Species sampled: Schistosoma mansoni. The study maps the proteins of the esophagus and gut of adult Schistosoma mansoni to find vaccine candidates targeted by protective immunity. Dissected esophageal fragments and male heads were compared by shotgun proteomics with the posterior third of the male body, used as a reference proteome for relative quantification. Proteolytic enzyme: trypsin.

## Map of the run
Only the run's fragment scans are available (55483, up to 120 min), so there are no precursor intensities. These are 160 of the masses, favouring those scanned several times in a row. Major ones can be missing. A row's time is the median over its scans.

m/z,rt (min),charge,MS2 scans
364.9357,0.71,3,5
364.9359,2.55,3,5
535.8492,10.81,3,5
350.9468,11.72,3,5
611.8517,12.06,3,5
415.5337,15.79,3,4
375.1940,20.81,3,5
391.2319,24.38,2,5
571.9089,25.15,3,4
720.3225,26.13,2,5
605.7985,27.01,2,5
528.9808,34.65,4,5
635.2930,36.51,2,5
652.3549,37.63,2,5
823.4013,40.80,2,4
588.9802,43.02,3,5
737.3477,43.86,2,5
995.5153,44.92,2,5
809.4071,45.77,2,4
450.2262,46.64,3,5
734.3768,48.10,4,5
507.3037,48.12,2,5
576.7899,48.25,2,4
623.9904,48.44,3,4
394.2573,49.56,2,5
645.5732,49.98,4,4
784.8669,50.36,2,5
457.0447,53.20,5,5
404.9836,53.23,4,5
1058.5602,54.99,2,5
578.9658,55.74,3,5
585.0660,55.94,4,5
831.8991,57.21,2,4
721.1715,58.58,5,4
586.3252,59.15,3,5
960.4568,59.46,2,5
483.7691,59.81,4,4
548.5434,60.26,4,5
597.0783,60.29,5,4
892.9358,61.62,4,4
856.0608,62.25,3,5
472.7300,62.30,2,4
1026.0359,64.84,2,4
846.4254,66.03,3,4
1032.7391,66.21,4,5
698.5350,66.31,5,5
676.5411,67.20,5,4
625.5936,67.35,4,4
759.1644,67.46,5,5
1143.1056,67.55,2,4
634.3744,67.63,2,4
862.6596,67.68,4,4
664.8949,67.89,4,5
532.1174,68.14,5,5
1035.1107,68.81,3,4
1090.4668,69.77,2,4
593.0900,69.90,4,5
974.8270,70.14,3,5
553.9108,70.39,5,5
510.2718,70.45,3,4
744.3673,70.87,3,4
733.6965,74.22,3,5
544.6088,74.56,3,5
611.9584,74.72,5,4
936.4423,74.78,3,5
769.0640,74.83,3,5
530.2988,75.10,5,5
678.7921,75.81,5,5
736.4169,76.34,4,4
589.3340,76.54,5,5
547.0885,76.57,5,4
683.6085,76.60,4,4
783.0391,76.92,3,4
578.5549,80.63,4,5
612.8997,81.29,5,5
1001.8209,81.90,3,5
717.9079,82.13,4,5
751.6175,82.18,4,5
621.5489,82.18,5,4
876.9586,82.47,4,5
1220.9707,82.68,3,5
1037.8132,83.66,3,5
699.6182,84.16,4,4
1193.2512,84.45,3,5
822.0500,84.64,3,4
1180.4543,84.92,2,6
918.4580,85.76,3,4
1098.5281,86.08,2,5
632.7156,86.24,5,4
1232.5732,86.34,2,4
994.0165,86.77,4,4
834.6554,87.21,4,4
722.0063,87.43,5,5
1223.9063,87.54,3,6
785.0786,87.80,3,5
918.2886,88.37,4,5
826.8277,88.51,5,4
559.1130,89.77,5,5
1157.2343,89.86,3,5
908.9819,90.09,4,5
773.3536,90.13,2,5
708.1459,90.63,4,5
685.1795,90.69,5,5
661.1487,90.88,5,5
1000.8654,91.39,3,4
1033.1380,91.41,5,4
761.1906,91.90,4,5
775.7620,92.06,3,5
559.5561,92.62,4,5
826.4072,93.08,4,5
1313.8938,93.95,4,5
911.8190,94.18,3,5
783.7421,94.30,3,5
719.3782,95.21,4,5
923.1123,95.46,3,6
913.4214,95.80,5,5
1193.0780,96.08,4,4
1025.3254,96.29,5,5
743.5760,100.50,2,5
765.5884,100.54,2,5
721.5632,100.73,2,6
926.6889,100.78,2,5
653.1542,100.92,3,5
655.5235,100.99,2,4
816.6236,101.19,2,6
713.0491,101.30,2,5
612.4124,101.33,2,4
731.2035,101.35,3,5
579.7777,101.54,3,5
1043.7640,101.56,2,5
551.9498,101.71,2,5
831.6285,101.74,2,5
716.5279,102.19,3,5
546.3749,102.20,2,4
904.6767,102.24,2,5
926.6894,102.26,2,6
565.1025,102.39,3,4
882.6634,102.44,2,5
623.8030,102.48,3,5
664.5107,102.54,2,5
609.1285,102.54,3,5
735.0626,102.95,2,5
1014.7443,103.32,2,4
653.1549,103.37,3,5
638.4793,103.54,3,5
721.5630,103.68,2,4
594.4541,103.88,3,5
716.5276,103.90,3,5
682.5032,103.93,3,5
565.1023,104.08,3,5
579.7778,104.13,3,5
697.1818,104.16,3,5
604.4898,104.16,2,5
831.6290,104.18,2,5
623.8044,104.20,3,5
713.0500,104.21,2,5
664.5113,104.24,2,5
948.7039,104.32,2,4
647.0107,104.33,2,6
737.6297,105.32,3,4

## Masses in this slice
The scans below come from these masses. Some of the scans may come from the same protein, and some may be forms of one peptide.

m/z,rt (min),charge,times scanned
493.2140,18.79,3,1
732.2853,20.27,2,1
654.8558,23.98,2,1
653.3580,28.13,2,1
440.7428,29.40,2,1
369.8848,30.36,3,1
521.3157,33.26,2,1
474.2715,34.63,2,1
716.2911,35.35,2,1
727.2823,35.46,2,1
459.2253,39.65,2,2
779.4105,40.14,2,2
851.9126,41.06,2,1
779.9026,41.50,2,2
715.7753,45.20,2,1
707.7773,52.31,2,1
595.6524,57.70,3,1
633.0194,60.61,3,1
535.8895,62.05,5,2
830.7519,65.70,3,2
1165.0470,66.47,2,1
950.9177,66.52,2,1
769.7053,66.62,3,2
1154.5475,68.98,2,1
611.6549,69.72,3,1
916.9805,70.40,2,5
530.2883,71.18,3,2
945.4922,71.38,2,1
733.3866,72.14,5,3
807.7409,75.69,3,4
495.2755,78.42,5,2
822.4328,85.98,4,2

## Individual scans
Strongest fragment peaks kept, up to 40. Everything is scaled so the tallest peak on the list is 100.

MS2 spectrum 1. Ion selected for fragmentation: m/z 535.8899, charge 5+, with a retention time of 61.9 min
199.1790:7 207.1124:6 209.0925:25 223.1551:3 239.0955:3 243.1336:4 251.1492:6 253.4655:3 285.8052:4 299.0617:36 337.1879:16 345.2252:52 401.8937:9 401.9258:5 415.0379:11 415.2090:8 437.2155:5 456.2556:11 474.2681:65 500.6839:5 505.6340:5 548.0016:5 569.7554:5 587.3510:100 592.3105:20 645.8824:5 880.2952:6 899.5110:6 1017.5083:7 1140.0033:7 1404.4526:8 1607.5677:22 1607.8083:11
Identified fragments: 209.0925 is b2-NH3; 223.1551 is HL-CO internal; 243.1336 is LE internal; 251.1492 is HL internal; 345.2252 is y3; 437.2155 is IDAH internal; 456.2556 is y4-H2O; 474.2681 is y4; 587.3510 is y5; 592.3105 is b6-H2O; 1017.5083 is y9
Peptide: QPGVIDAHLVLHQLHC(cam)NGVLEGIR (60%)

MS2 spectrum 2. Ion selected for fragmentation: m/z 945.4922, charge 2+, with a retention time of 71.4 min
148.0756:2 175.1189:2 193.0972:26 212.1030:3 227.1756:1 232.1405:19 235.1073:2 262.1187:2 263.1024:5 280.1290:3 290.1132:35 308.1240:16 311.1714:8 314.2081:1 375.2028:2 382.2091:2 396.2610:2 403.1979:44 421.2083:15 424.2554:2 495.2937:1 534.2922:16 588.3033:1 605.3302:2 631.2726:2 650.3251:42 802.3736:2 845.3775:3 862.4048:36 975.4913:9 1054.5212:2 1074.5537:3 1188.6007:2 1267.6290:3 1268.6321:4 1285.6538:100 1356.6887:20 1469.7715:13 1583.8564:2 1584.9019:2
Identified fragments: 175.1189 is y1; 193.0972 is a1; 212.1030 is PN internal; 227.1756 is IL internal; 232.1405 is y2; 280.1290 is a2; 290.1132 is b2-H2O; 308.1240 is b2; 311.1714 is PNV internal; 314.2081 is SIL internal; 382.2091 is APNV internal; 403.1979 is b3-H2O; 421.2083 is b3; 424.2554 is PNVI internal; 534.2922 is b4; 605.3302 is b5; 631.2726 is PDGFVD internal; 650.3251 is y6; 845.3775 is y8-NH3; 862.4048 is y8; 975.4913 is y9; 1074.5537 is y10; 1188.6007 is y11; 1268.6321 is y12-NH3; 1285.6538 is y12; 1356.6887 is y13; 1469.7715 is y14
Peptide: (cam)-YSILAPNVIPDGFVDGR (70%)

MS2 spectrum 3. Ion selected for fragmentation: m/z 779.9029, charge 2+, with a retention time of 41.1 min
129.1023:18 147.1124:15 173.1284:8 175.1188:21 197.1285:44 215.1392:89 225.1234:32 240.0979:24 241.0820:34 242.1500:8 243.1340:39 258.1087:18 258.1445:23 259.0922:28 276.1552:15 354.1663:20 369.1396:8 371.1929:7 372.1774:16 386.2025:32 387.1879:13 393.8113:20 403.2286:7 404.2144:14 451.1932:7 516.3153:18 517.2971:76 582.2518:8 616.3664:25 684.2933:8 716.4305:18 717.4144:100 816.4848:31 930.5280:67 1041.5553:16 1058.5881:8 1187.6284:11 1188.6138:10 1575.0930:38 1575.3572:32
Identified fragments: 129.1023 is y1-H2O; 147.1124 is y1; 215.1392 is a2; 225.1234 is b2-H2O; 240.0979 is EQ-H2O internal; 241.0820 is EE-H2O internal; 242.1500 is LQ internal; 243.1340 is b2; 258.1087 is EQ internal; 258.1445 is y2-H2O; 259.0922 is EE internal; 276.1552 is y2; 354.1663 is b3-H2O; 371.1929 is LQQ(deam) internal; 372.1774 is b3; 386.2025 is y3-H2O; 387.1879 is y3-NH3; 404.2144 is y3; 517.2971 is y4; 616.3664 is y5; 717.4144 is y6; 816.4848 is y7; 930.5280 is y8; 1041.5553 is y9-NH3; 1058.5881 is y9; 1187.6284 is y10
Peptide: ELEEQNVTVLQQ(deam)K (98%)

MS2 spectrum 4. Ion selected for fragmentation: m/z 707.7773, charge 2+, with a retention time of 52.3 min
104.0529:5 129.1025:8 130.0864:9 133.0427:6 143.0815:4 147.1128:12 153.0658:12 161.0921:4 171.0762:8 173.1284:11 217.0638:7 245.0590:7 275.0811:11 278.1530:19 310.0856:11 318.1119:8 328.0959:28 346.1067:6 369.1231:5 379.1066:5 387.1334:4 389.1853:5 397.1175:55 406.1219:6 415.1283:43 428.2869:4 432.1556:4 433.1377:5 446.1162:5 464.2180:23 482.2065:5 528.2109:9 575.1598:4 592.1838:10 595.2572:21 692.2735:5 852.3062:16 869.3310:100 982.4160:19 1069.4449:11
Identified fragments: 104.0529 is imm. M; 129.1025 is y1-H2O; 130.0864 is y1-NH3; 133.0427 is imm. C(cam); 147.1128 is y1; 217.0638 is a2; 245.0590 is b2; 275.0811 is C(cam)N internal; 278.1530 is y2; 318.1119 is a3; 328.0959 is b3-H2O; 346.1067 is b3; 389.1853 is y3-H2O; 406.1219 is C(cam)NM internal; 415.1283 is b4-H2O; 432.1556 is NMGE internal; 433.1377 is b4; 464.2180 is y4; 528.2109 is b5-H2O; 595.2572 is y5; 692.2735 is y6-NH3; 852.3062 is y7-NH3; 869.3310 is y7; 982.4160 is y8; 1069.4449 is y9
Peptide: C(pyrocam)TTSIC(cam)NMGEMK (75%)

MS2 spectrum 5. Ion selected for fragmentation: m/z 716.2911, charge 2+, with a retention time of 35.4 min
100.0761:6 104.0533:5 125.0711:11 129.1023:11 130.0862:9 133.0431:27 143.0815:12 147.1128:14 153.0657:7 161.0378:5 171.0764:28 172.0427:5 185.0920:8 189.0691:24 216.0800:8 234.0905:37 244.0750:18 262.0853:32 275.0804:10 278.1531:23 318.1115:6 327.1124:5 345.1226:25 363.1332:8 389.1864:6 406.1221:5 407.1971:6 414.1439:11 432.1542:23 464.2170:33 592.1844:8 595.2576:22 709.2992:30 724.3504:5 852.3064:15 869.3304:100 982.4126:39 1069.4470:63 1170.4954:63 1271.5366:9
Identified fragments: 104.0533 is imm. M; 129.1023 is y1-H2O; 130.0862 is y1-NH3; 133.0431 is a1; 147.1128 is y1; 189.0691 is MG internal; 234.0905 is a2; 244.0750 is b2-H2O; 262.0853 is b2; 275.0804 is C(cam)N internal; 278.1531 is y2; 318.1115 is MGE internal; 345.1226 is b3-H2O; 363.1332 is b3; 389.1864 is y3-H2O; 406.1221 is C(cam)NM internal; 407.1971 is y3; 432.1542 is b4-H2O; 464.2170 is y4; 595.2576 is y5; 709.2992 is y6; 852.3064 is y7-NH3; 869.3304 is y7; 982.4126 is y8; 1069.4470 is y9; 1170.4954 is y10; 1271.5366 is y11
Peptide: C(cam)TTSIC(cam)NMGEMK (99%)

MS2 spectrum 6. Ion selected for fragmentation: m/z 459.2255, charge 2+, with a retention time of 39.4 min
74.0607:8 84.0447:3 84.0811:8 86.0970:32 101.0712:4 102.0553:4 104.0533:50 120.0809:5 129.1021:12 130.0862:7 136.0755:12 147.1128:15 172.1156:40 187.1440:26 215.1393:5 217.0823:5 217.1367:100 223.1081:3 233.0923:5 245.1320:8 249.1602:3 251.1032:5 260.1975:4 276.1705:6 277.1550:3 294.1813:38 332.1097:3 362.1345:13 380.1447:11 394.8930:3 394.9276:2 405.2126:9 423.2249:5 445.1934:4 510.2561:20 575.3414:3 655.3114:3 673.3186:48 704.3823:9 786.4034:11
Identified fragments: 84.0447 is imm. E-H2O; 84.0811 is imm. K-NH3; 86.0970 is imm. L/I; 102.0553 is imm. E; 104.0533 is imm. M; 120.0809 is imm. F; 129.1021 is y1-H2O; 130.0862 is y1-NH3; 136.0755 is imm. Y; 147.1128 is y1; 217.0823 is SE internal; 217.1367 is a2; 223.1081 is YS-CO internal; 233.0923 is YS-H2O internal; 245.1320 is b2; 251.1032 is YS internal; 276.1705 is y2-H2O; 277.1550 is y2-NH3; 294.1813 is y2; 362.1345 is YSE-H2O internal; 380.1447 is YSE internal; 405.2126 is y3-H2O; 423.2249 is y3; 510.2561 is y4; 655.3114 is y5-H2O; 673.3186 is y5; 786.4034 is y6
Peptide: MIYSEFK (99%)

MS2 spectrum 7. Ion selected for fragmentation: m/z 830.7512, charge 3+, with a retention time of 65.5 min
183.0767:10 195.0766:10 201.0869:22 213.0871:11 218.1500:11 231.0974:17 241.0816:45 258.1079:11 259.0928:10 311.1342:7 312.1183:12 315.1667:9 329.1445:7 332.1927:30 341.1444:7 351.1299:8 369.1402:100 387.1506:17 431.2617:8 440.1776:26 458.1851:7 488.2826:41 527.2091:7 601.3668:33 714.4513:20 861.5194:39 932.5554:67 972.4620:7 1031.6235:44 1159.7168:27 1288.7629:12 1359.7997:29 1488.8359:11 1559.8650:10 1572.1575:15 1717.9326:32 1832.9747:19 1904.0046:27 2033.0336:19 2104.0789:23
Identified fragments: 183.0767 is AE-H2O internal; 201.0869 is AE internal; 218.1500 is y2; 231.0974 is a2; 241.0816 is b2-H2O; 258.1079 is EQ internal; 259.0928 is b2; 311.1342 is EQA-H2O internal; 315.1667 is y3-NH3; 329.1445 is EQA internal; 332.1927 is y3; 369.1402 is b3-H2O; 387.1506 is b3; 431.2617 is y4; 440.1776 is b4-H2O; 458.1851 is b4; 488.2826 is y5; 601.3668 is y6; 714.4513 is y7; 861.5194 is y8; 932.5554 is y9; 1031.6235 is y10; 1159.7168 is y11; 1288.7629 is y12; 1359.7997 is y13; 1488.8359 is y14; 1559.8650 is y15; 1717.9326 is y17; 1832.9747 is y18; 1904.0046 is y19; 2104.0789 is y21
Peptide: EEQAEADGTAEAEKVAFLLGVNAK (99%)

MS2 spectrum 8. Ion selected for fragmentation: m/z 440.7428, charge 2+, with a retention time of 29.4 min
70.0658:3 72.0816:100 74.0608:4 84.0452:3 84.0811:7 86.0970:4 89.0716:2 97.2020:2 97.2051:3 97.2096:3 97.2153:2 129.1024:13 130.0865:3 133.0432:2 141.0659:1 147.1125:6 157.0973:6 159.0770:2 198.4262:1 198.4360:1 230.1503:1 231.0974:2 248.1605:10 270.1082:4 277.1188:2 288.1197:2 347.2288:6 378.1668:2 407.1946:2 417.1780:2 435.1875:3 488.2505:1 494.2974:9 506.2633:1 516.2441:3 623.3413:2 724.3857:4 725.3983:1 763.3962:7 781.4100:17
Identified fragments: 72.0816 is imm. V; 74.0608 is imm. T; 84.0452 is imm. E-H2O; 84.0811 is imm. K-NH3; 129.1024 is a2; 130.0865 is y1-NH3; 141.0659 is GT-H2O internal; 147.1125 is y1; 157.0973 is b2; 159.0770 is GT internal; 230.1503 is a3; 231.0974 is TE internal; 248.1605 is y2; 270.1082 is GTE-H2O internal; 277.1188 is EF internal; 288.1197 is GTE internal; 347.2288 is y3; 378.1668 is TEF internal; 435.1875 is GTEF internal; 494.2974 is y4; 516.2441 is b5-H2O; 623.3413 is y5; 724.3857 is y6; 763.3962 is y7-H2O; 781.4100 is y7
Peptide: VGTEFVTK (99%)

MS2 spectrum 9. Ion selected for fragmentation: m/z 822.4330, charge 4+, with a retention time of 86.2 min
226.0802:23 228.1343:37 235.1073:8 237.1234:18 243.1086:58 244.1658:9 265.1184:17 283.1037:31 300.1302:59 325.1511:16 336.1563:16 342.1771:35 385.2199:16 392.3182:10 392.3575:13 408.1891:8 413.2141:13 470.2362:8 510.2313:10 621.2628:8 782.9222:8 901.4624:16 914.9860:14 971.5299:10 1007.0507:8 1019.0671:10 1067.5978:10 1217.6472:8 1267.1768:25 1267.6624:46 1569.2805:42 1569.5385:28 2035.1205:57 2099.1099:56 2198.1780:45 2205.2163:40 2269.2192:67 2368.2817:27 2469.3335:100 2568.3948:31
Identified fragments: 283.1037 is b3-NH3; 300.1302 is b3; 336.1563 is TYA internal; 342.1771 is NLN internal; 385.2199 is a4; 413.2141 is b4; 470.2362 is QNLN internal; 510.2313 is b5-NH3; 1267.1768 is y22++; 2035.1205 is y18-CH4SO; 2099.1099 is y18; 2198.1780 is y19; 2205.2163 is y20-CH4SO; 2269.2192 is y20; 2368.2817 is y21-CH4SO; 2469.3335 is y22-CH4SO; 2568.3948 is y23-CH4SO
Peptide: GQNLNQVTYAVSALAKSLYNRM(ox)FGWLVAR (60%)

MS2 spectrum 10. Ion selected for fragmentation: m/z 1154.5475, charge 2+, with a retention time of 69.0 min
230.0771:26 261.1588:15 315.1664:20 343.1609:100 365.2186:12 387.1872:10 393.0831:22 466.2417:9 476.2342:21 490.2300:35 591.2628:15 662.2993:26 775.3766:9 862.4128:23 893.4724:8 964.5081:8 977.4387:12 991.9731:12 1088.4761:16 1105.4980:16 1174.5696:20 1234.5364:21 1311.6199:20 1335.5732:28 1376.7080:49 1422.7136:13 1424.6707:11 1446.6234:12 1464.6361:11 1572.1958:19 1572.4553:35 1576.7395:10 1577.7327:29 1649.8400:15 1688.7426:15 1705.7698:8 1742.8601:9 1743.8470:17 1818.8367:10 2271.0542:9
Identified fragments: 230.0771 is b2; 261.1588 is LF internal; 315.1664 is a3; 343.1609 is b3; 387.1872 is y3-H2O; 476.2342 is y4; 490.2300 is b4; 591.2628 is y5; 662.2993 is y6; 775.3766 is y7; 862.4128 is y8; 977.4387 is y9; 1088.4761 is y10-NH3; 1105.4980 is y10; 1234.5364 is y11; 1335.5732 is y12; 1446.6234 is y13-H2O; 1464.6361 is y13; 1577.7327 is y14; 1688.7426 is y15-NH3; 1705.7698 is y15; 1818.8367 is y16
Peptide: NDLFLQLQ(deam)TEQDSLADAEEK (95%)

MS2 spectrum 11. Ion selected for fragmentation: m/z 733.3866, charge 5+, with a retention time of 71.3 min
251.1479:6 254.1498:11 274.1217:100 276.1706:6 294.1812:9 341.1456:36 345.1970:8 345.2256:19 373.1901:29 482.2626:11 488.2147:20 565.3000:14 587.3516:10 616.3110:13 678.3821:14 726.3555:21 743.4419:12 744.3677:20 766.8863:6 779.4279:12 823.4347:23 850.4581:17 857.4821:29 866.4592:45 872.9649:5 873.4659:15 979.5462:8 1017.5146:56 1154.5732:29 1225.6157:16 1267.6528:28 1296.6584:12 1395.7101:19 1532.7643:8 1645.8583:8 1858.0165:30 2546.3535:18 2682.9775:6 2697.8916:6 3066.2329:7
Identified fragments: 251.1479 is HL internal; 254.1498 is PGV internal; 274.1217 is b2; 276.1706 is FK internal; 294.1812 is y5++; 341.1456 is PNE internal; 345.1970 is a3; 345.2256 is y3; 373.1901 is b3; 482.2626 is PGVID internal; 488.2147 is PNEF internal; 587.3516 is y5; 616.3110 is PNEFK internal; 743.4419 is y7; 744.3677 is PNEFKQ internal; 766.8863 is y13++; 823.4347 is y14++; 857.4821 is y8; 872.9649 is y15++; 1017.5146 is y9; 1154.5732 is y10; 1267.6528 is y11; 1395.7101 is y12; 1532.7643 is y13; 1645.8583 is y14; 1858.0165 is y16
Peptide: C(cam)IVPNEFKQPGVIDAHLVLHQLHC(cam)NGVLEGIR (90%)

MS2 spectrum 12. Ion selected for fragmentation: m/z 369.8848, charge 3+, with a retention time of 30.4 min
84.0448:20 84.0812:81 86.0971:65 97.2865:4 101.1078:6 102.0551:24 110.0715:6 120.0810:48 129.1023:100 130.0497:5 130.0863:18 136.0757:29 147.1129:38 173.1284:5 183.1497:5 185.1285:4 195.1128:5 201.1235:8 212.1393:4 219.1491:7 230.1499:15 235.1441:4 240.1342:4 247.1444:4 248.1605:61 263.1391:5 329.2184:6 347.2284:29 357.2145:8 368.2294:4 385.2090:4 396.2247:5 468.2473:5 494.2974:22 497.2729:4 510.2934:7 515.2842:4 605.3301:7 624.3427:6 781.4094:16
Compared with scan 8, the neutral mass is about 227.16 Da heavier. Recurring here: scan 8's y1, y2, y3, y4 and y7.
Identified fragments: 84.0448 is imm. E-H2O; 84.0812 is imm. K-NH3; 101.1078 is imm. K; 102.0551 is imm. E; 120.0810 is imm. F; 129.1023 is y1-H2O; 130.0863 is y1-NH3; 147.1129 is y1; 230.1499 is y2-H2O; 248.1605 is y2; 329.2184 is y3-H2O; 347.2284 is y3; 494.2974 is y4; 605.3301 is y5-H2O; 781.4094 is y7
Peptide: VKVGTEFVTK (99%)

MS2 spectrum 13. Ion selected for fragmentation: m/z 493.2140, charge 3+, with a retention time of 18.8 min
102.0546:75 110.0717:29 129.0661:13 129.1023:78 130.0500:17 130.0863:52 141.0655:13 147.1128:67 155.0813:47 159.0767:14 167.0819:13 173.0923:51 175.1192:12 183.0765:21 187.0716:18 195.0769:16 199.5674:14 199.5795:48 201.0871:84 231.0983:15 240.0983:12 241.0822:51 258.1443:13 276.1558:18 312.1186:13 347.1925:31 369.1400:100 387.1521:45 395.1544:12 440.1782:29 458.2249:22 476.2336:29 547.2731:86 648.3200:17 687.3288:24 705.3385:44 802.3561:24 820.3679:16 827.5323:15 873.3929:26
Relative to scan 7, the neutral mass is about 1012.61 Da lighter. The peaks in common include that scan's b3. Moved by the same mass: that scan's y12 to 276.1558 (y2 here), y13 to 347.1925 (y3 here), y14 to 476.2336 (y4 here), y18 to 820.3679 (y8 here).
Identified fragments: 102.0546 is a1; 129.1023 is y1-H2O; 130.0863 is y1-NH3; 141.0655 is GT-H2O internal; 147.1128 is y1; 155.0813 is TA-H2O internal; 159.0767 is GT internal; 173.0923 is TA internal; 183.0765 is AE-H2O internal; 187.0716 is AD internal; 201.0871 is AE internal; 231.0983 is a2; 241.0822 is b2-H2O; 258.1443 is y2-H2O; 276.1558 is y2; 347.1925 is y3; 369.1400 is b3-H2O; 387.1521 is b3; 440.1782 is b4-H2O; 458.2249 is y4-H2O; 476.2336 is y4; 547.2731 is y5; 648.3200 is y6; 687.3288 is y7-H2O; 705.3385 is y7; 802.3561 is y8-H2O; 820.3679 is y8; 873.3929 is y9-H2O
Peptide: EEQAEADGTAEAEK (99%)

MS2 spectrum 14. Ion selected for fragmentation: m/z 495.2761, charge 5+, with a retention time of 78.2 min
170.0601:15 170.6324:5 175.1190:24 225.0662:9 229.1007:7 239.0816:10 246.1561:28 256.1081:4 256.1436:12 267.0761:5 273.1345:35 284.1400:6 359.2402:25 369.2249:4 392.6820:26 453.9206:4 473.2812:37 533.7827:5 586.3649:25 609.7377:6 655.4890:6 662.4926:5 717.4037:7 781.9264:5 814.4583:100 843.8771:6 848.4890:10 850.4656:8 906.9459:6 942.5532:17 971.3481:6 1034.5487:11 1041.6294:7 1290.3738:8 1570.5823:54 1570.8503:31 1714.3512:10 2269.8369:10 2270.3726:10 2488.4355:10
Identified fragments: 175.1190 is y1; 229.1007 is PM internal; 246.1561 is y2; 256.1436 is WP-CO internal; 273.1345 is a2; 284.1400 is WP internal; 359.2402 is y3; 473.2812 is y4; 586.3649 is y5; 717.4037 is y6; 814.4583 is y7; 942.5532 is y8; 1041.6294 is y9
Peptide: NWPWWRLYTKVKPMLNIAR (99%)

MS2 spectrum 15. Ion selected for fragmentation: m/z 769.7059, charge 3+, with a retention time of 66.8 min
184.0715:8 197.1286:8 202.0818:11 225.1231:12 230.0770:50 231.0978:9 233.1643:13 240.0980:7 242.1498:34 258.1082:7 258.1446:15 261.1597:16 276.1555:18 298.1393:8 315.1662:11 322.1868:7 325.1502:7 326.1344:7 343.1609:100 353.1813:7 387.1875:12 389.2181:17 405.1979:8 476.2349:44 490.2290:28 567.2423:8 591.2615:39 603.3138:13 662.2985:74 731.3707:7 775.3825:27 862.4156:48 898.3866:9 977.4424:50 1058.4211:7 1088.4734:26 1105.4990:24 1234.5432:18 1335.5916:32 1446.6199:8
Against scan 10, this peptide measures about 0.98 Da lighter. The peaks in common include that scan's y5, y6, y7, y8, y9, y10, y11 and y12.
Identified fragments: 202.0818 is a2; 230.0770 is b2; 231.0978 is TE internal; 233.1643 is LF-CO internal; 240.0980 is EQ-H2O internal; 242.1498 is LQ internal; 258.1082 is EQ internal; 258.1446 is y2-H2O; 261.1597 is LF internal; 276.1555 is y2; 315.1662 is a3; 325.1502 is b3-H2O; 326.1344 is b3-NH3; 343.1609 is b3; 387.1875 is y3-H2O; 389.2181 is FLQ internal; 405.1979 is y3; 476.2349 is y4; 490.2290 is b4; 591.2615 is y5; 603.3138 is b5; 662.2985 is y6; 731.3707 is b6; 775.3825 is y7; 862.4156 is y8; 977.4424 is y9; 1088.4734 is y10-NH3; 1105.4990 is y10; 1234.5432 is y11; 1335.5916 is y12; 1446.6199 is y13-NH3
Peptide: NDLFLQLQTEQDSLADAEEK (99%)

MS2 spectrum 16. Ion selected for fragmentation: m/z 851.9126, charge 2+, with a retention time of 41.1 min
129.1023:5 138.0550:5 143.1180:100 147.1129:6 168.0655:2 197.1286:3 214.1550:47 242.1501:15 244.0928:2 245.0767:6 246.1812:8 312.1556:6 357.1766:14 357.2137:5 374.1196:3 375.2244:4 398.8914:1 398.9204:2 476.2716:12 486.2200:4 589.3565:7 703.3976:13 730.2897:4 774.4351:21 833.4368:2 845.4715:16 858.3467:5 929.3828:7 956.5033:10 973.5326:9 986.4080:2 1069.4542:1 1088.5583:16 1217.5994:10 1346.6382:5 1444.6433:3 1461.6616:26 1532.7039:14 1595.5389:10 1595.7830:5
Identified fragments: 129.1023 is y1-H2O; 143.1180 is a1; 147.1129 is y1; 214.1550 is a2; 242.1501 is b2; 244.0928 is DQ internal; 245.0767 is DE internal; 246.1812 is y2; 357.1766 is b3; 357.2137 is y3-H2O; 374.1196 is DEE internal; 375.2244 is y3; 476.2716 is y4; 486.2200 is b4; 589.3565 is y5; 703.3976 is y6; 730.2897 is b6; 774.4351 is y7; 845.4715 is y8; 858.3467 is b7; 929.3828 is b8; 956.5033 is y9-NH3; 973.5326 is y9; 1088.5583 is y10; 1217.5994 is y11; 1346.6382 is y12; 1444.6433 is y13-NH3; 1461.6616 is y13; 1532.7039 is y14
Peptide: (cam)-LADEEDQAANLTEVK (75%)

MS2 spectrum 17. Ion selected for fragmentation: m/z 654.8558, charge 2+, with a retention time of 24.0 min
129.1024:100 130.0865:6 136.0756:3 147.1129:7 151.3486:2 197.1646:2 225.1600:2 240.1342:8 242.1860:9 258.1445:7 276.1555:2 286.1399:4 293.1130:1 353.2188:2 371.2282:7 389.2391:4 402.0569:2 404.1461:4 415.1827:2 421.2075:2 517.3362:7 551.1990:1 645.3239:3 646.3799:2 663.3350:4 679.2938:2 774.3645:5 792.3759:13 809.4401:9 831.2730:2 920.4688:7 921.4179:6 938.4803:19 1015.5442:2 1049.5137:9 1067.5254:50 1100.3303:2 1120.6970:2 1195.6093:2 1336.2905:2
Identified fragments: 129.1024 is y1-H2O; 130.0865 is y1-NH3; 136.0756 is imm. Y; 147.1129 is y1; 225.1600 is b2-NH3; 242.1860 is b2; 258.1445 is y2-H2O; 276.1555 is y2; 293.1130 is EY internal; 353.2188 is b3-H2O; 371.2282 is b3; 389.2391 is y3; 421.2075 is YEK internal; 517.3362 is y4; 551.1990 is EEYE internal; 645.3239 is b5-H2O; 646.3799 is y5; 663.3350 is b5; 774.3645 is b6-H2O; 792.3759 is b6; 809.4401 is y6; 920.4688 is b7; 938.4803 is y7; 1015.5442 is b8-H2O; 1049.5137 is y8-H2O; 1067.5254 is y8; 1195.6093 is y9
Peptide: LKEEYEKLEK (99%)

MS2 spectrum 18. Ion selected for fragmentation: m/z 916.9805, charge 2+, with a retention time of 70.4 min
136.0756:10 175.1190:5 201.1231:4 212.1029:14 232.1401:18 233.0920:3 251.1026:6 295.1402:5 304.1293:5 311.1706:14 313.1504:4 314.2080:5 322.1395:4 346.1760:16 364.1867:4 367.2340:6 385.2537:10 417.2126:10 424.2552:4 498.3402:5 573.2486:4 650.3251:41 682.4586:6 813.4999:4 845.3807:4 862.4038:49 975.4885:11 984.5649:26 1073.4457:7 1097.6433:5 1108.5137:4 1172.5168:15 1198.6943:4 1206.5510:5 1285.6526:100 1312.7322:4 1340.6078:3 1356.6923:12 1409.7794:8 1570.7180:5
Identified fragments: 136.0756 is imm. Y; 175.1190 is y1; 201.1231 is SI internal; 212.1029 is PN internal; 232.1401 is y2; 233.0920 is b2-H2O; 251.1026 is b2; 311.1706 is PNV internal; 314.2080 is SIL internal; 346.1760 is b3-H2O; 364.1867 is b3; 424.2552 is PNVI internal; 650.3251 is y6; 845.3807 is y8-NH3; 862.4038 is y8; 975.4885 is y9; 1285.6526 is y12; 1356.6923 is y13
Peptide: YSILAPNVIPDGFVDGR (99%)

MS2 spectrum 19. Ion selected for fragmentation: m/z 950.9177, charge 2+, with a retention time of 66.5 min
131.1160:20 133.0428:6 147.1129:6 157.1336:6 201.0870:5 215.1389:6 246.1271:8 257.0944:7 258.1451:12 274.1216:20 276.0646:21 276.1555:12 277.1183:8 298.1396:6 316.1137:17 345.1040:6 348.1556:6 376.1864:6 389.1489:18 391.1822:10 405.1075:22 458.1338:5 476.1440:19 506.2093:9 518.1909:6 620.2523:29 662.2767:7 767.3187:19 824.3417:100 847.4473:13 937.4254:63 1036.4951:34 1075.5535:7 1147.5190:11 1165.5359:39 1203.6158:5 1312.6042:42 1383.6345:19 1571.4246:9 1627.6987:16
Identified fragments: 133.0428 is imm. C(cam); 147.1129 is y1; 201.0870 is EA internal; 246.1271 is a2; 258.1451 is y2-H2O; 274.1216 is b2; 276.0646 is C(cam)D internal; 276.1555 is y2; 277.1183 is FE internal; 316.1137 is DEA internal; 345.1040 is NDD internal; 348.1556 is EAF internal; 376.1864 is FEV internal; 389.1489 is b3; 391.1822 is y3; 405.1075 is C(cam)DE internal; 476.1440 is C(cam)DEA internal; 506.2093 is y4; 518.1909 is b4; 620.2523 is y5; 767.3187 is y6; 824.3417 is y7; 937.4254 is y8; 1036.4951 is y9; 1147.5190 is y10-H2O; 1165.5359 is y10; 1312.6042 is y11; 1383.6345 is y12; 1627.6987 is y14
Peptide: LC(cam)DEAFEVLGFNDDEK (99%)

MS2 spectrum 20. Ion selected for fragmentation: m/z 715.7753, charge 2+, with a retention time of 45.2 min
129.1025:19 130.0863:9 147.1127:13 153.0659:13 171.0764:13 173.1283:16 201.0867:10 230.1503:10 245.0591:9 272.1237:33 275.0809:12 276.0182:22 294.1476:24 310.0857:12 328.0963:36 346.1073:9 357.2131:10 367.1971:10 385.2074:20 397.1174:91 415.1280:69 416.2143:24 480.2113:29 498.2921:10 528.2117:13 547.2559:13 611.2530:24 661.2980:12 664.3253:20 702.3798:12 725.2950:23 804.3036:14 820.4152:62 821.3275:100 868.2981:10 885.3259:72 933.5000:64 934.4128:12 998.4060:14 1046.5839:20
Identified fragments: 129.1025 is y1-H2O; 130.0863 is y1-NH3; 147.1127 is y1; 230.1503 is y2-CH4SO; 245.0591 is b2; 294.1476 is y2; 328.0963 is b3-H2O; 346.1073 is b3; 415.1280 is b4-H2O; 416.2143 is y4-CH4SO; 480.2113 is y4; 528.2117 is b5-H2O; 547.2559 is y5-CH4SO; 611.2530 is y5; 661.2980 is y6-CH4SO; 725.2950 is y6; 821.3275 is y7-CH4SO; 868.2981 is y7-NH3; 885.3259 is y7; 934.4128 is y8-CH4SO; 998.4060 is y8
Peptide: C(pyrocam)TTSIC(cam)NMGEM(ox)K (75%)

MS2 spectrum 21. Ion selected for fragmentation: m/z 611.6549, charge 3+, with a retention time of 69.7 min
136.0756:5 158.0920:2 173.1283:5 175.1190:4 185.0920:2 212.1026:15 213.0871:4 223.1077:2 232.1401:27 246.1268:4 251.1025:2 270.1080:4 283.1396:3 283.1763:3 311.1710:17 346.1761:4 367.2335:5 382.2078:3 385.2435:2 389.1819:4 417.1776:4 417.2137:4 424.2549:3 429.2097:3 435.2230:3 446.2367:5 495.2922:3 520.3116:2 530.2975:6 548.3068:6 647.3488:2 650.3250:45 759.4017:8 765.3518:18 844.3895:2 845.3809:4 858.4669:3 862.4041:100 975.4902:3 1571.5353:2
Same neutral mass as scan 18, at another charge. The peaks in common include scan 18's b2, y1, y2, y6, y8 and y9.
Identified fragments: 136.0756 is imm. Y; 158.0920 is y1-NH3; 175.1190 is y1; 185.0920 is PD-CO internal; 212.1026 is PN internal; 213.0871 is PD internal; 223.1077 is a2; 232.1401 is y2; 251.1025 is b2; 270.1080 is PDG internal; 283.1396 is APN internal; 311.1710 is PNV internal; 346.1761 is b3-H2O; 382.2078 is APNV internal; 385.2435 is SILA internal; 417.1776 is PDGF internal; 424.2549 is PNVI internal; 429.2097 is y4-NH3; 446.2367 is y4; 520.3116 is a5; 530.2975 is b5-H2O; 548.3068 is b5; 650.3250 is y6; 759.4017 is b7; 765.3518 is y7; 844.3895 is y8-H2O; 845.3809 is y8-NH3; 858.4669 is b8; 862.4041 is y8; 975.4902 is y9
Peptide: YSILAPNVIPDGFVDGR (95%)

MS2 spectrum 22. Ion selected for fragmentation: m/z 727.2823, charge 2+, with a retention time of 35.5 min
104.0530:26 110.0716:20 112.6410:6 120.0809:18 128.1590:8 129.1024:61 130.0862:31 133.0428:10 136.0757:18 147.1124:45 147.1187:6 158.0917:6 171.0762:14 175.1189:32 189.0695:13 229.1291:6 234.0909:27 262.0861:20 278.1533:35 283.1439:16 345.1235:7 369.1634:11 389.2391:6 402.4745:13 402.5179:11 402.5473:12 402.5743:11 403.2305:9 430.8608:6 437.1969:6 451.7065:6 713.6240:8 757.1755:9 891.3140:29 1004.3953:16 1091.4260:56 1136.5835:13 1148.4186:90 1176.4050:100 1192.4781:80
Against scan 5, the neutral mass is about 21.98 Da heavier. The peaks in common include scan 5's b2, y1 and y2. Shifted by that mass: that scan's y7 to 891.3140, y8 to 1004.3953, y9 to 1091.4260, y10 to 1192.4781.
Identified fragments: 104.0530 is imm. M; 129.1024 is y1-H2O; 130.0862 is y1-NH3; 133.0428 is a1; 147.1124 is y1; 189.0695 is MG internal; 234.0909 is a2; 262.0861 is b2; 278.1533 is y2; 345.1235 is b3-H2O; 891.3140 is y7; 1004.3953 is y8; 1091.4260 is y9; 1148.4186 is a10; 1176.4050 is b10; 1192.4781 is y10
Peptide: C(cam)TTSIC(cam)NMGEMK + a sodium ion in place of a proton (+21.982 Da) (site open) (90%)

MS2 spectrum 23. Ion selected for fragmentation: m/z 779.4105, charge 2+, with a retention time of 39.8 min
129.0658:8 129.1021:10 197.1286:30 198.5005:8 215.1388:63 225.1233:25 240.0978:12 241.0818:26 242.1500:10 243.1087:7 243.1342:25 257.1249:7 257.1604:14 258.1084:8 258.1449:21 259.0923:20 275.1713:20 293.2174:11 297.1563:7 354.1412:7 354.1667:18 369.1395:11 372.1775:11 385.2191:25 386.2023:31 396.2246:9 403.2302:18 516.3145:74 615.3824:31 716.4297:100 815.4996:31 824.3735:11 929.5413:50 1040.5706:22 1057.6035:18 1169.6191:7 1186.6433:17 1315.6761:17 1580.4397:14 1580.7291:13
Relative to scan 3, this peptide measures about 0.98 Da lighter. The peaks in common include scan 3's b2 and b3. Moved by the same mass: that scan's y2 to 275.1713, y3 to 403.2302, y4 to 516.3145, y5 to 615.3824, y6 to 716.4297.
Identified fragments: 129.1021 is y1-H2O; 215.1388 is a2; 225.1233 is b2-H2O; 240.0978 is EQ-H2O internal; 241.0818 is EE-H2O internal; 242.1500 is LQ internal; 243.1087 is QN internal; 243.1342 is b2; 257.1249 is QQ internal; 257.1604 is y2-H2O; 258.1084 is EQ internal; 258.1449 is y2-NH3; 259.0923 is EE internal; 275.1713 is y2; 354.1667 is b3-H2O; 372.1775 is b3; 385.2191 is y3-H2O; 386.2023 is y3-NH3; 403.2302 is y3; 516.3145 is y4; 615.3824 is y5; 716.4297 is y6; 815.4996 is y7; 824.3735 is b7-H2O; 929.5413 is y8; 1040.5706 is y9-NH3; 1057.6035 is y9; 1169.6191 is y10-NH3; 1186.6433 is y10; 1315.6761 is y11
Peptide: ELEEQNVTVLQQK (99%)

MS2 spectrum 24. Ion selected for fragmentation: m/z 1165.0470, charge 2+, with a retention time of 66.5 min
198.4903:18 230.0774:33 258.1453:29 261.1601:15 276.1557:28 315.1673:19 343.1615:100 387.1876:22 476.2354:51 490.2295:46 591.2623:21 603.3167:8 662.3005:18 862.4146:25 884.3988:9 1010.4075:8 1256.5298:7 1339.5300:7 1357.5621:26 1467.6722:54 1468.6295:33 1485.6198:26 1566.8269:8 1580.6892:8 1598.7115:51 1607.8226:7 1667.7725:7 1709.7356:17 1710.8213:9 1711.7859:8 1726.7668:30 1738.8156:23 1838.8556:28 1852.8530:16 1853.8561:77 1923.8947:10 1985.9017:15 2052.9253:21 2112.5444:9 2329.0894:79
Relative to scan 15, the neutral mass is about 21.98 Da heavier. The peaks in common include that scan's b3, b4, b5, y2, y4, y5, y6 and y8. Shifted by that mass: scan 15's y11 to 1256.5298, y12 to 1357.5621.
Identified fragments: 230.0774 is b2; 258.1453 is y2-H2O; 261.1601 is LF internal; 276.1557 is y2; 315.1673 is a3; 343.1615 is b3; 387.1876 is y3-H2O; 476.2354 is y4; 490.2295 is b4; 591.2623 is y5; 603.3167 is b5; 662.3005 is y6; 862.4146 is y8; 1256.5298 is y11; 1357.5621 is y12; 1467.6722 is b12; 1485.6198 is y13; 1580.6892 is y14-H2O; 1598.7115 is y14; 1667.7725 is b14; 1709.7356 is y15-NH3; 1710.8213 is a15; 1726.7668 is y15; 1738.8156 is b15; 1853.8561 is b16; 2329.0894 is prec
Peptide: NDLFLQLQTEQDSLADAEEK and a sodium ion in place of a proton (+21.982 Da), position not fixed by the fragments (90%)

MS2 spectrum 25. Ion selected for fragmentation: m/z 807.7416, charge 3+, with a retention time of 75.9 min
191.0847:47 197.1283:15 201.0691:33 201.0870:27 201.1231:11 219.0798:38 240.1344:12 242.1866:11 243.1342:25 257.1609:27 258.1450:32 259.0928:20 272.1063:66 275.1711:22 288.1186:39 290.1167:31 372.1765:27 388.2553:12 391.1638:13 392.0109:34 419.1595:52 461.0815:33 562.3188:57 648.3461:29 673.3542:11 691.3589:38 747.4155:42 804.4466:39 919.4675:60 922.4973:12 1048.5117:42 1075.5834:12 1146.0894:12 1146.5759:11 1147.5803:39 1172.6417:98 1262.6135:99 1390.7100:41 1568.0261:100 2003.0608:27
Identified fragments: 191.0847 is a2; 201.0691 is b2-H2O; 201.0870 is AE internal; 201.1231 is SL internal; 219.0798 is b2; 242.1866 is LK internal; 243.1342 is EI internal; 257.1609 is y2-H2O; 258.1450 is y2-NH3; 259.0928 is EE internal; 272.1063 is b3-H2O; 275.1711 is y2; 288.1186 is SAE internal; 290.1167 is b3; 372.1765 is EIE internal; 388.2553 is y3; 391.1638 is a4; 419.1595 is b4; 562.3188 is y5; 673.3542 is y6-H2O; 691.3589 is y6; 804.4466 is y7; 919.4675 is y8; 1048.5117 is y9; 1147.5803 is y10; 1262.6135 is y11; 1390.7100 is y12; 2003.0608 is y17
Peptide: MSAEIEELKKDVEDLESSLQK (99%)

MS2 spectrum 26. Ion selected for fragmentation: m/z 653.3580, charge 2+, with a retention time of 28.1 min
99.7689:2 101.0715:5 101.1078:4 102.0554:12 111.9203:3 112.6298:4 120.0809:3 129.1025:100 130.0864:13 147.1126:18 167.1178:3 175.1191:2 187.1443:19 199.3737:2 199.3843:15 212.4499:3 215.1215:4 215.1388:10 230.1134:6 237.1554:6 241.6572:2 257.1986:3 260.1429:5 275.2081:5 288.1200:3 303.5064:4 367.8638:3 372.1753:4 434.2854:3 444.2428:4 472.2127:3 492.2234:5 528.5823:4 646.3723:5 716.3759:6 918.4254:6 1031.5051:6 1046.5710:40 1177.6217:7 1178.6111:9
Identified fragments: 101.1078 is a1; 102.0554 is imm. E; 129.1025 is y1-H2O; 130.0864 is y1-NH3; 147.1126 is y1; 257.1986 is y2-H2O; 260.1429 is b2; 275.2081 is y2; 288.1200 is SAE internal; 372.1753 is EIE internal; 646.3723 is y5; 918.4254 is b8; 1031.5051 is b9; 1046.5710 is y9; 1177.6217 is y10
Peptide: KMSAEIEELKK (99%)

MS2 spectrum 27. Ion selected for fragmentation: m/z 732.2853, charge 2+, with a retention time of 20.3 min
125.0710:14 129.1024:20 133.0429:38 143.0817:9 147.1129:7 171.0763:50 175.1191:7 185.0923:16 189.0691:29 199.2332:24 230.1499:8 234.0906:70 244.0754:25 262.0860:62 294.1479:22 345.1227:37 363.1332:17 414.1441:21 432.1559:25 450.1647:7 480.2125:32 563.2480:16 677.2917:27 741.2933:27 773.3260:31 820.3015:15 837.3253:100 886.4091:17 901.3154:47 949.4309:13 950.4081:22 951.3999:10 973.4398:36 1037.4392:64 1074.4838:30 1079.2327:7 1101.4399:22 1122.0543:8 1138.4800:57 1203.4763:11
Against scan 5, this peptide measures about 31.99 Da heavier. The peaks in common include that scan's b2, b3 and y1. Shifted by that mass: that scan's y6 to 741.2933, y7 to 901.3154, y9 to 1101.4399.
Identified fragments: 129.1024 is y1-H2O; 133.0429 is a1; 147.1129 is y1; 230.1499 is y2-CH4SO; 234.0906 is a2; 244.0754 is b2-H2O; 262.0860 is b2; 294.1479 is y2; 345.1227 is b3-H2O; 363.1332 is b3; 432.1559 is b4-H2O; 450.1647 is b4; 480.2125 is y4; 563.2480 is b5; 677.2917 is y6-CH4SO; 741.2933 is y6; 820.3015 is b7-NH3; 837.3253 is b7; 901.3154 is y7; 950.4081 is y8-CH4SO; 1037.4392 is y9-CH4SO; 1101.4399 is y9; 1138.4800 is y10-CH4SO
Peptide: C(cam)TTSIC(cam)NM(ox)GEM(ox)K (99%)

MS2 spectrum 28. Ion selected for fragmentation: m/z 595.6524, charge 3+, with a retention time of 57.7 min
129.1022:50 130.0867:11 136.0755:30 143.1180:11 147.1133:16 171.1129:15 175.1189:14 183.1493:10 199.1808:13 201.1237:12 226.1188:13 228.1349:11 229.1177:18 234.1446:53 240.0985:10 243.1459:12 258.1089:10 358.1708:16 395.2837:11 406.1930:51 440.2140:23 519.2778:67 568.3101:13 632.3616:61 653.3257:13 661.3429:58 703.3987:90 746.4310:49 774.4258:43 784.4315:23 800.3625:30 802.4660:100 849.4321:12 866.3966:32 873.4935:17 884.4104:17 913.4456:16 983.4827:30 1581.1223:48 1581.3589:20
Identified fragments: 129.1022 is y1-H2O; 130.0867 is y1-NH3; 143.1180 is VA-CO internal; 147.1133 is y1; 171.1129 is VA internal; 226.1188 is b2-NH3; 228.1349 is LN internal; 234.1446 is y2; 243.1459 is b2; 358.1708 is b3; 406.1930 is y4; 440.2140 is DPLN internal; 519.2778 is y5; 568.3101 is b5; 632.3616 is y6; 703.3987 is y7; 802.4660 is y8; 866.3966 is b8-H2O; 884.4104 is b8; 983.4827 is b9
Peptide: NKDPLNDSVVALLGDSK (99%)

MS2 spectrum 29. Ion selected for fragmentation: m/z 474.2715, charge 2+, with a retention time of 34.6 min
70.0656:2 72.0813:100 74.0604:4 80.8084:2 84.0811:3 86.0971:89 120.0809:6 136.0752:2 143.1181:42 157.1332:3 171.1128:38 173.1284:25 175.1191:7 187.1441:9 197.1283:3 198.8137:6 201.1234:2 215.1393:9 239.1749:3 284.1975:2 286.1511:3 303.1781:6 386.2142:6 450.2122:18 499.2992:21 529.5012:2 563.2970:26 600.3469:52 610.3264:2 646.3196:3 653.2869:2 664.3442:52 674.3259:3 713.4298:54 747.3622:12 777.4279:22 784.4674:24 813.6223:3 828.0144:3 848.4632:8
Identified fragments: 72.0813 is imm. V; 74.0604 is imm. T; 86.0971 is imm. L/I; 143.1181 is a2; 171.1128 is b2; 175.1191 is y1; 187.1441 is LT-CO internal; 197.1283 is LT-H2O internal; 215.1393 is LT internal; 284.1975 is b3; 286.1511 is y2-NH3; 303.1781 is y2; 386.2142 is y3-CH4SO; 450.2122 is y3; 499.2992 is y4-CH4SO; 563.2970 is y4; 600.3469 is y5-CH4SO; 664.3442 is y5; 713.4298 is y6-CH4SO; 777.4279 is y6; 784.4674 is y7-CH4SO; 848.4632 is y7
Peptide: VALTLM(ox)QR (99%)

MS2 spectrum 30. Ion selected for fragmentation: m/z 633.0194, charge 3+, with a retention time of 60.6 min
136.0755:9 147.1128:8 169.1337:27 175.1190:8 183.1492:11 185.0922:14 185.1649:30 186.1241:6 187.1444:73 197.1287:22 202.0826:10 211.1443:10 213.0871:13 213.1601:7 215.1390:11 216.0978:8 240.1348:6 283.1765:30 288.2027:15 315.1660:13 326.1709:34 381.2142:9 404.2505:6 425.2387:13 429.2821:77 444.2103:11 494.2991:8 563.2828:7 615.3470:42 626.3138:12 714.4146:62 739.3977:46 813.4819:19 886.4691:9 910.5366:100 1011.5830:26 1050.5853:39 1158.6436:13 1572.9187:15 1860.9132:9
Identified fragments: 147.1128 is y1; 169.1337 is PV-CO internal; 183.1492 is PL-CO internal; 185.0922 is a2; 185.1649 is LV-CO internal; 186.1241 is GK internal; 197.1287 is PV internal; 202.0826 is SN internal; 211.1443 is PL internal; 213.0871 is b2; 213.1601 is LV internal; 283.1765 is PGK internal; 315.1660 is SNL internal; 326.1709 is b3; 425.2387 is b4; 429.2821 is y4; 615.3470 is y6; 626.3138 is b6; 714.4146 is y7; 739.3977 is b7; 813.4819 is y8; 886.4691 is b8; 910.5366 is y9; 1011.5830 is y10; 1158.6436 is y11
Peptide: DPLVSNLFTPVVGEPGKK (98%)

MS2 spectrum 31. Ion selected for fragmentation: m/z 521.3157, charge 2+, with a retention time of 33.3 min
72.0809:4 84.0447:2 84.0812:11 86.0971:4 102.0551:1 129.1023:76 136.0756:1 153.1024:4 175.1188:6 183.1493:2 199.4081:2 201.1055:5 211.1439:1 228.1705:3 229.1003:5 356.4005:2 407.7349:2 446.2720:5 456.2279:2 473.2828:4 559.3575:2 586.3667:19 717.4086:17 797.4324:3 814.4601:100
Relative to scan 14, this peptide measures about 1430.73 Da lighter. The peaks in common include that scan's y1, y4, y5, y6 and y7.
Identified fragments: 72.0809 is imm. V; 84.0812 is imm. K-NH3; 86.0971 is imm. L/I; 175.1188 is y1; 201.1055 is PM-CO internal; 211.1439 is b2-NH3; 228.1705 is b2; 229.1003 is PM internal; 407.7349 is y7++; 456.2279 is PMLN internal; 473.2828 is y4; 586.3667 is y5; 717.4086 is y6; 797.4324 is y7-NH3; 814.4601 is y7
Peptide: VKPMLNIAR (99%)

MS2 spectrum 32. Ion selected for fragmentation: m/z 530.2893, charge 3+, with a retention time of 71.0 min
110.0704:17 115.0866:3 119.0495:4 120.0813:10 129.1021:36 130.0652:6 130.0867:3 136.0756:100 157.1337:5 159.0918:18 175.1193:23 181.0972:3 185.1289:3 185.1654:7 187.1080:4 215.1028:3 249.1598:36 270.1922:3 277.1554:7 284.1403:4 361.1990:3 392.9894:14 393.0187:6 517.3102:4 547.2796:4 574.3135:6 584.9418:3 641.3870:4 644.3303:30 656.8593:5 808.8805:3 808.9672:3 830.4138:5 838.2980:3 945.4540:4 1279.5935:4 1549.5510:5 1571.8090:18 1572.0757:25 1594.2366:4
Identified fragments: 136.0756 is imm. Y; 159.0918 is imm. W; 175.1193 is y1; 249.1598 is a2; 270.1922 is LR internal; 277.1554 is b2; 284.1403 is WP internal; 361.1990 is y2; 547.2796 is y3; 644.3303 is y4; 656.8593 is y9++; 830.4138 is y5
Peptide: YLVLRNWPWWR (99%)

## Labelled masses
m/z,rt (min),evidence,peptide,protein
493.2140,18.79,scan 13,EEQAEADGTAEAEK,Paramyosin (A0A3Q0KIP4)
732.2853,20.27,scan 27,C(cam)TTSIC(cam)NM(ox)GEM(ox)K,Paramyosin (A0A3Q0KIP4)
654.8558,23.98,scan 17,LKEEYEKLEK,Paramyosin (A0A3Q0KIP4)
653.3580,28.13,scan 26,KMSAEIEELKK,Paramyosin (A0A3Q0KIP4)
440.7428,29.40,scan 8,VGTEFVTK,Paramyosin (A0A3Q0KIP4)
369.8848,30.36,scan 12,VKVGTEFVTK,Paramyosin (A0A3Q0KIP4)
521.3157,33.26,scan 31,VKPMLNIAR,Paramyosin (A0A3Q0KIP4)
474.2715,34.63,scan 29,VALTLM(ox)QR,Paramyosin (A0A3Q0KIP4)
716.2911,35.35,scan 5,C(cam)TTSIC(cam)NMGEMK,Paramyosin (A0A3Q0KIP4)
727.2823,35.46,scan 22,C(cam)TTSIC(cam)NMGEMK with a sodium ion in place of a proton (+21.982 Da) (unlocalised),Paramyosin (A0A3Q0KIP4)
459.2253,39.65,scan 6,MIYSEFK,Paramyosin (A0A3Q0KIP4)
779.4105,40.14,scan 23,ELEEQNVTVLQQK,Paramyosin (A0A3Q0KIP4)
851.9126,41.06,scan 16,(cam)-LADEEDQAANLTEVK (uncertain),"Paramyosin (A0A3Q0KIP4), if the peptide is right"
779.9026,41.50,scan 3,ELEEQNVTVLQQ(deam)K,Paramyosin (A0A3Q0KIP4)
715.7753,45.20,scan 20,C(pyrocam)TTSIC(cam)NMGEM(ox)K (uncertain),"Paramyosin (A0A3Q0KIP4), if the peptide is right"
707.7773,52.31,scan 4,C(pyrocam)TTSIC(cam)NMGEMK (uncertain),"Paramyosin (A0A3Q0KIP4), if the peptide is right"
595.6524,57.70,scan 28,NKDPLNDSVVALLGDSK,Paramyosin (A0A3Q0KIP4)
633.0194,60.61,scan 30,DPLVSNLFTPVVGEPGKK,Paramyosin (A0A3Q0KIP4)
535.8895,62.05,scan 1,QPGVIDAHLVLHQLHC(cam)NGVLEGIR (uncertain),"Paramyosin (A0A3Q0KIP4), if the peptide is right"
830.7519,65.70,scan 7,EEQAEADGTAEAEKVAFLLGVNAK,Paramyosin (A0A3Q0KIP4)
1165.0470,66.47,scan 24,"NDLFLQLQTEQDSLADAEEK, carrying a sodium ion in place of a proton (+21.982 Da) at an undetermined site",Paramyosin (A0A3Q0KIP4)
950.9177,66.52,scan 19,LC(cam)DEAFEVLGFNDDEK,Paramyosin (A0A3Q0KIP4)
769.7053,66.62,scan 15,NDLFLQLQTEQDSLADAEEK,Paramyosin (A0A3Q0KIP4)
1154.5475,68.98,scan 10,NDLFLQLQ(deam)TEQDSLADAEEK,Paramyosin (A0A3Q0KIP4)
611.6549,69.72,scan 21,YSILAPNVIPDGFVDGR,Paramyosin (A0A3Q0KIP4)
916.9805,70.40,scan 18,YSILAPNVIPDGFVDGR,Paramyosin (A0A3Q0KIP4)
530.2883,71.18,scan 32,YLVLRNWPWWR,Paramyosin (A0A3Q0KIP4)
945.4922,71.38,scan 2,(cam)-YSILAPNVIPDGFVDGR (uncertain),"Paramyosin (A0A3Q0KIP4), if the peptide is right"
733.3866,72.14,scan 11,C(cam)IVPNEFKQPGVIDAHLVLHQLHC(cam)NGVLEGIR,Paramyosin (A0A3Q0KIP4)
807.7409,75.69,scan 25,MSAEIEELKKDVEDLESSLQK,Paramyosin (A0A3Q0KIP4)
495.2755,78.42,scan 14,NWPWWRLYTKVKPMLNIAR,Paramyosin (A0A3Q0KIP4)
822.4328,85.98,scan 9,GQNLNQVTYAVSALAKSLYNRM(ox)FGWLVAR (uncertain),"Paramyosin (A0A3Q0KIP4), if the peptide is right"

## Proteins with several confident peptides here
- Scans 3, 5, 6, 7, 8, 10, 11, 12, 13, 14, 15, 17, 18, 19, 21, 22, 23, 24, 25, 26, 27, 28, 29, 30, 31 and 32: 20 peptides of Paramyosin (A0A3Q0KIP4). These scans cover residues 324-339, 345-356, 363-386, 397-406, 591-625, 659-690, 700-706, 709-725, 795-802, 807-830, 845-854, 858-890 and 928-949 of its 1946 residues. Scans 1, 2, 4, 9, 16 and 20 may belong here too.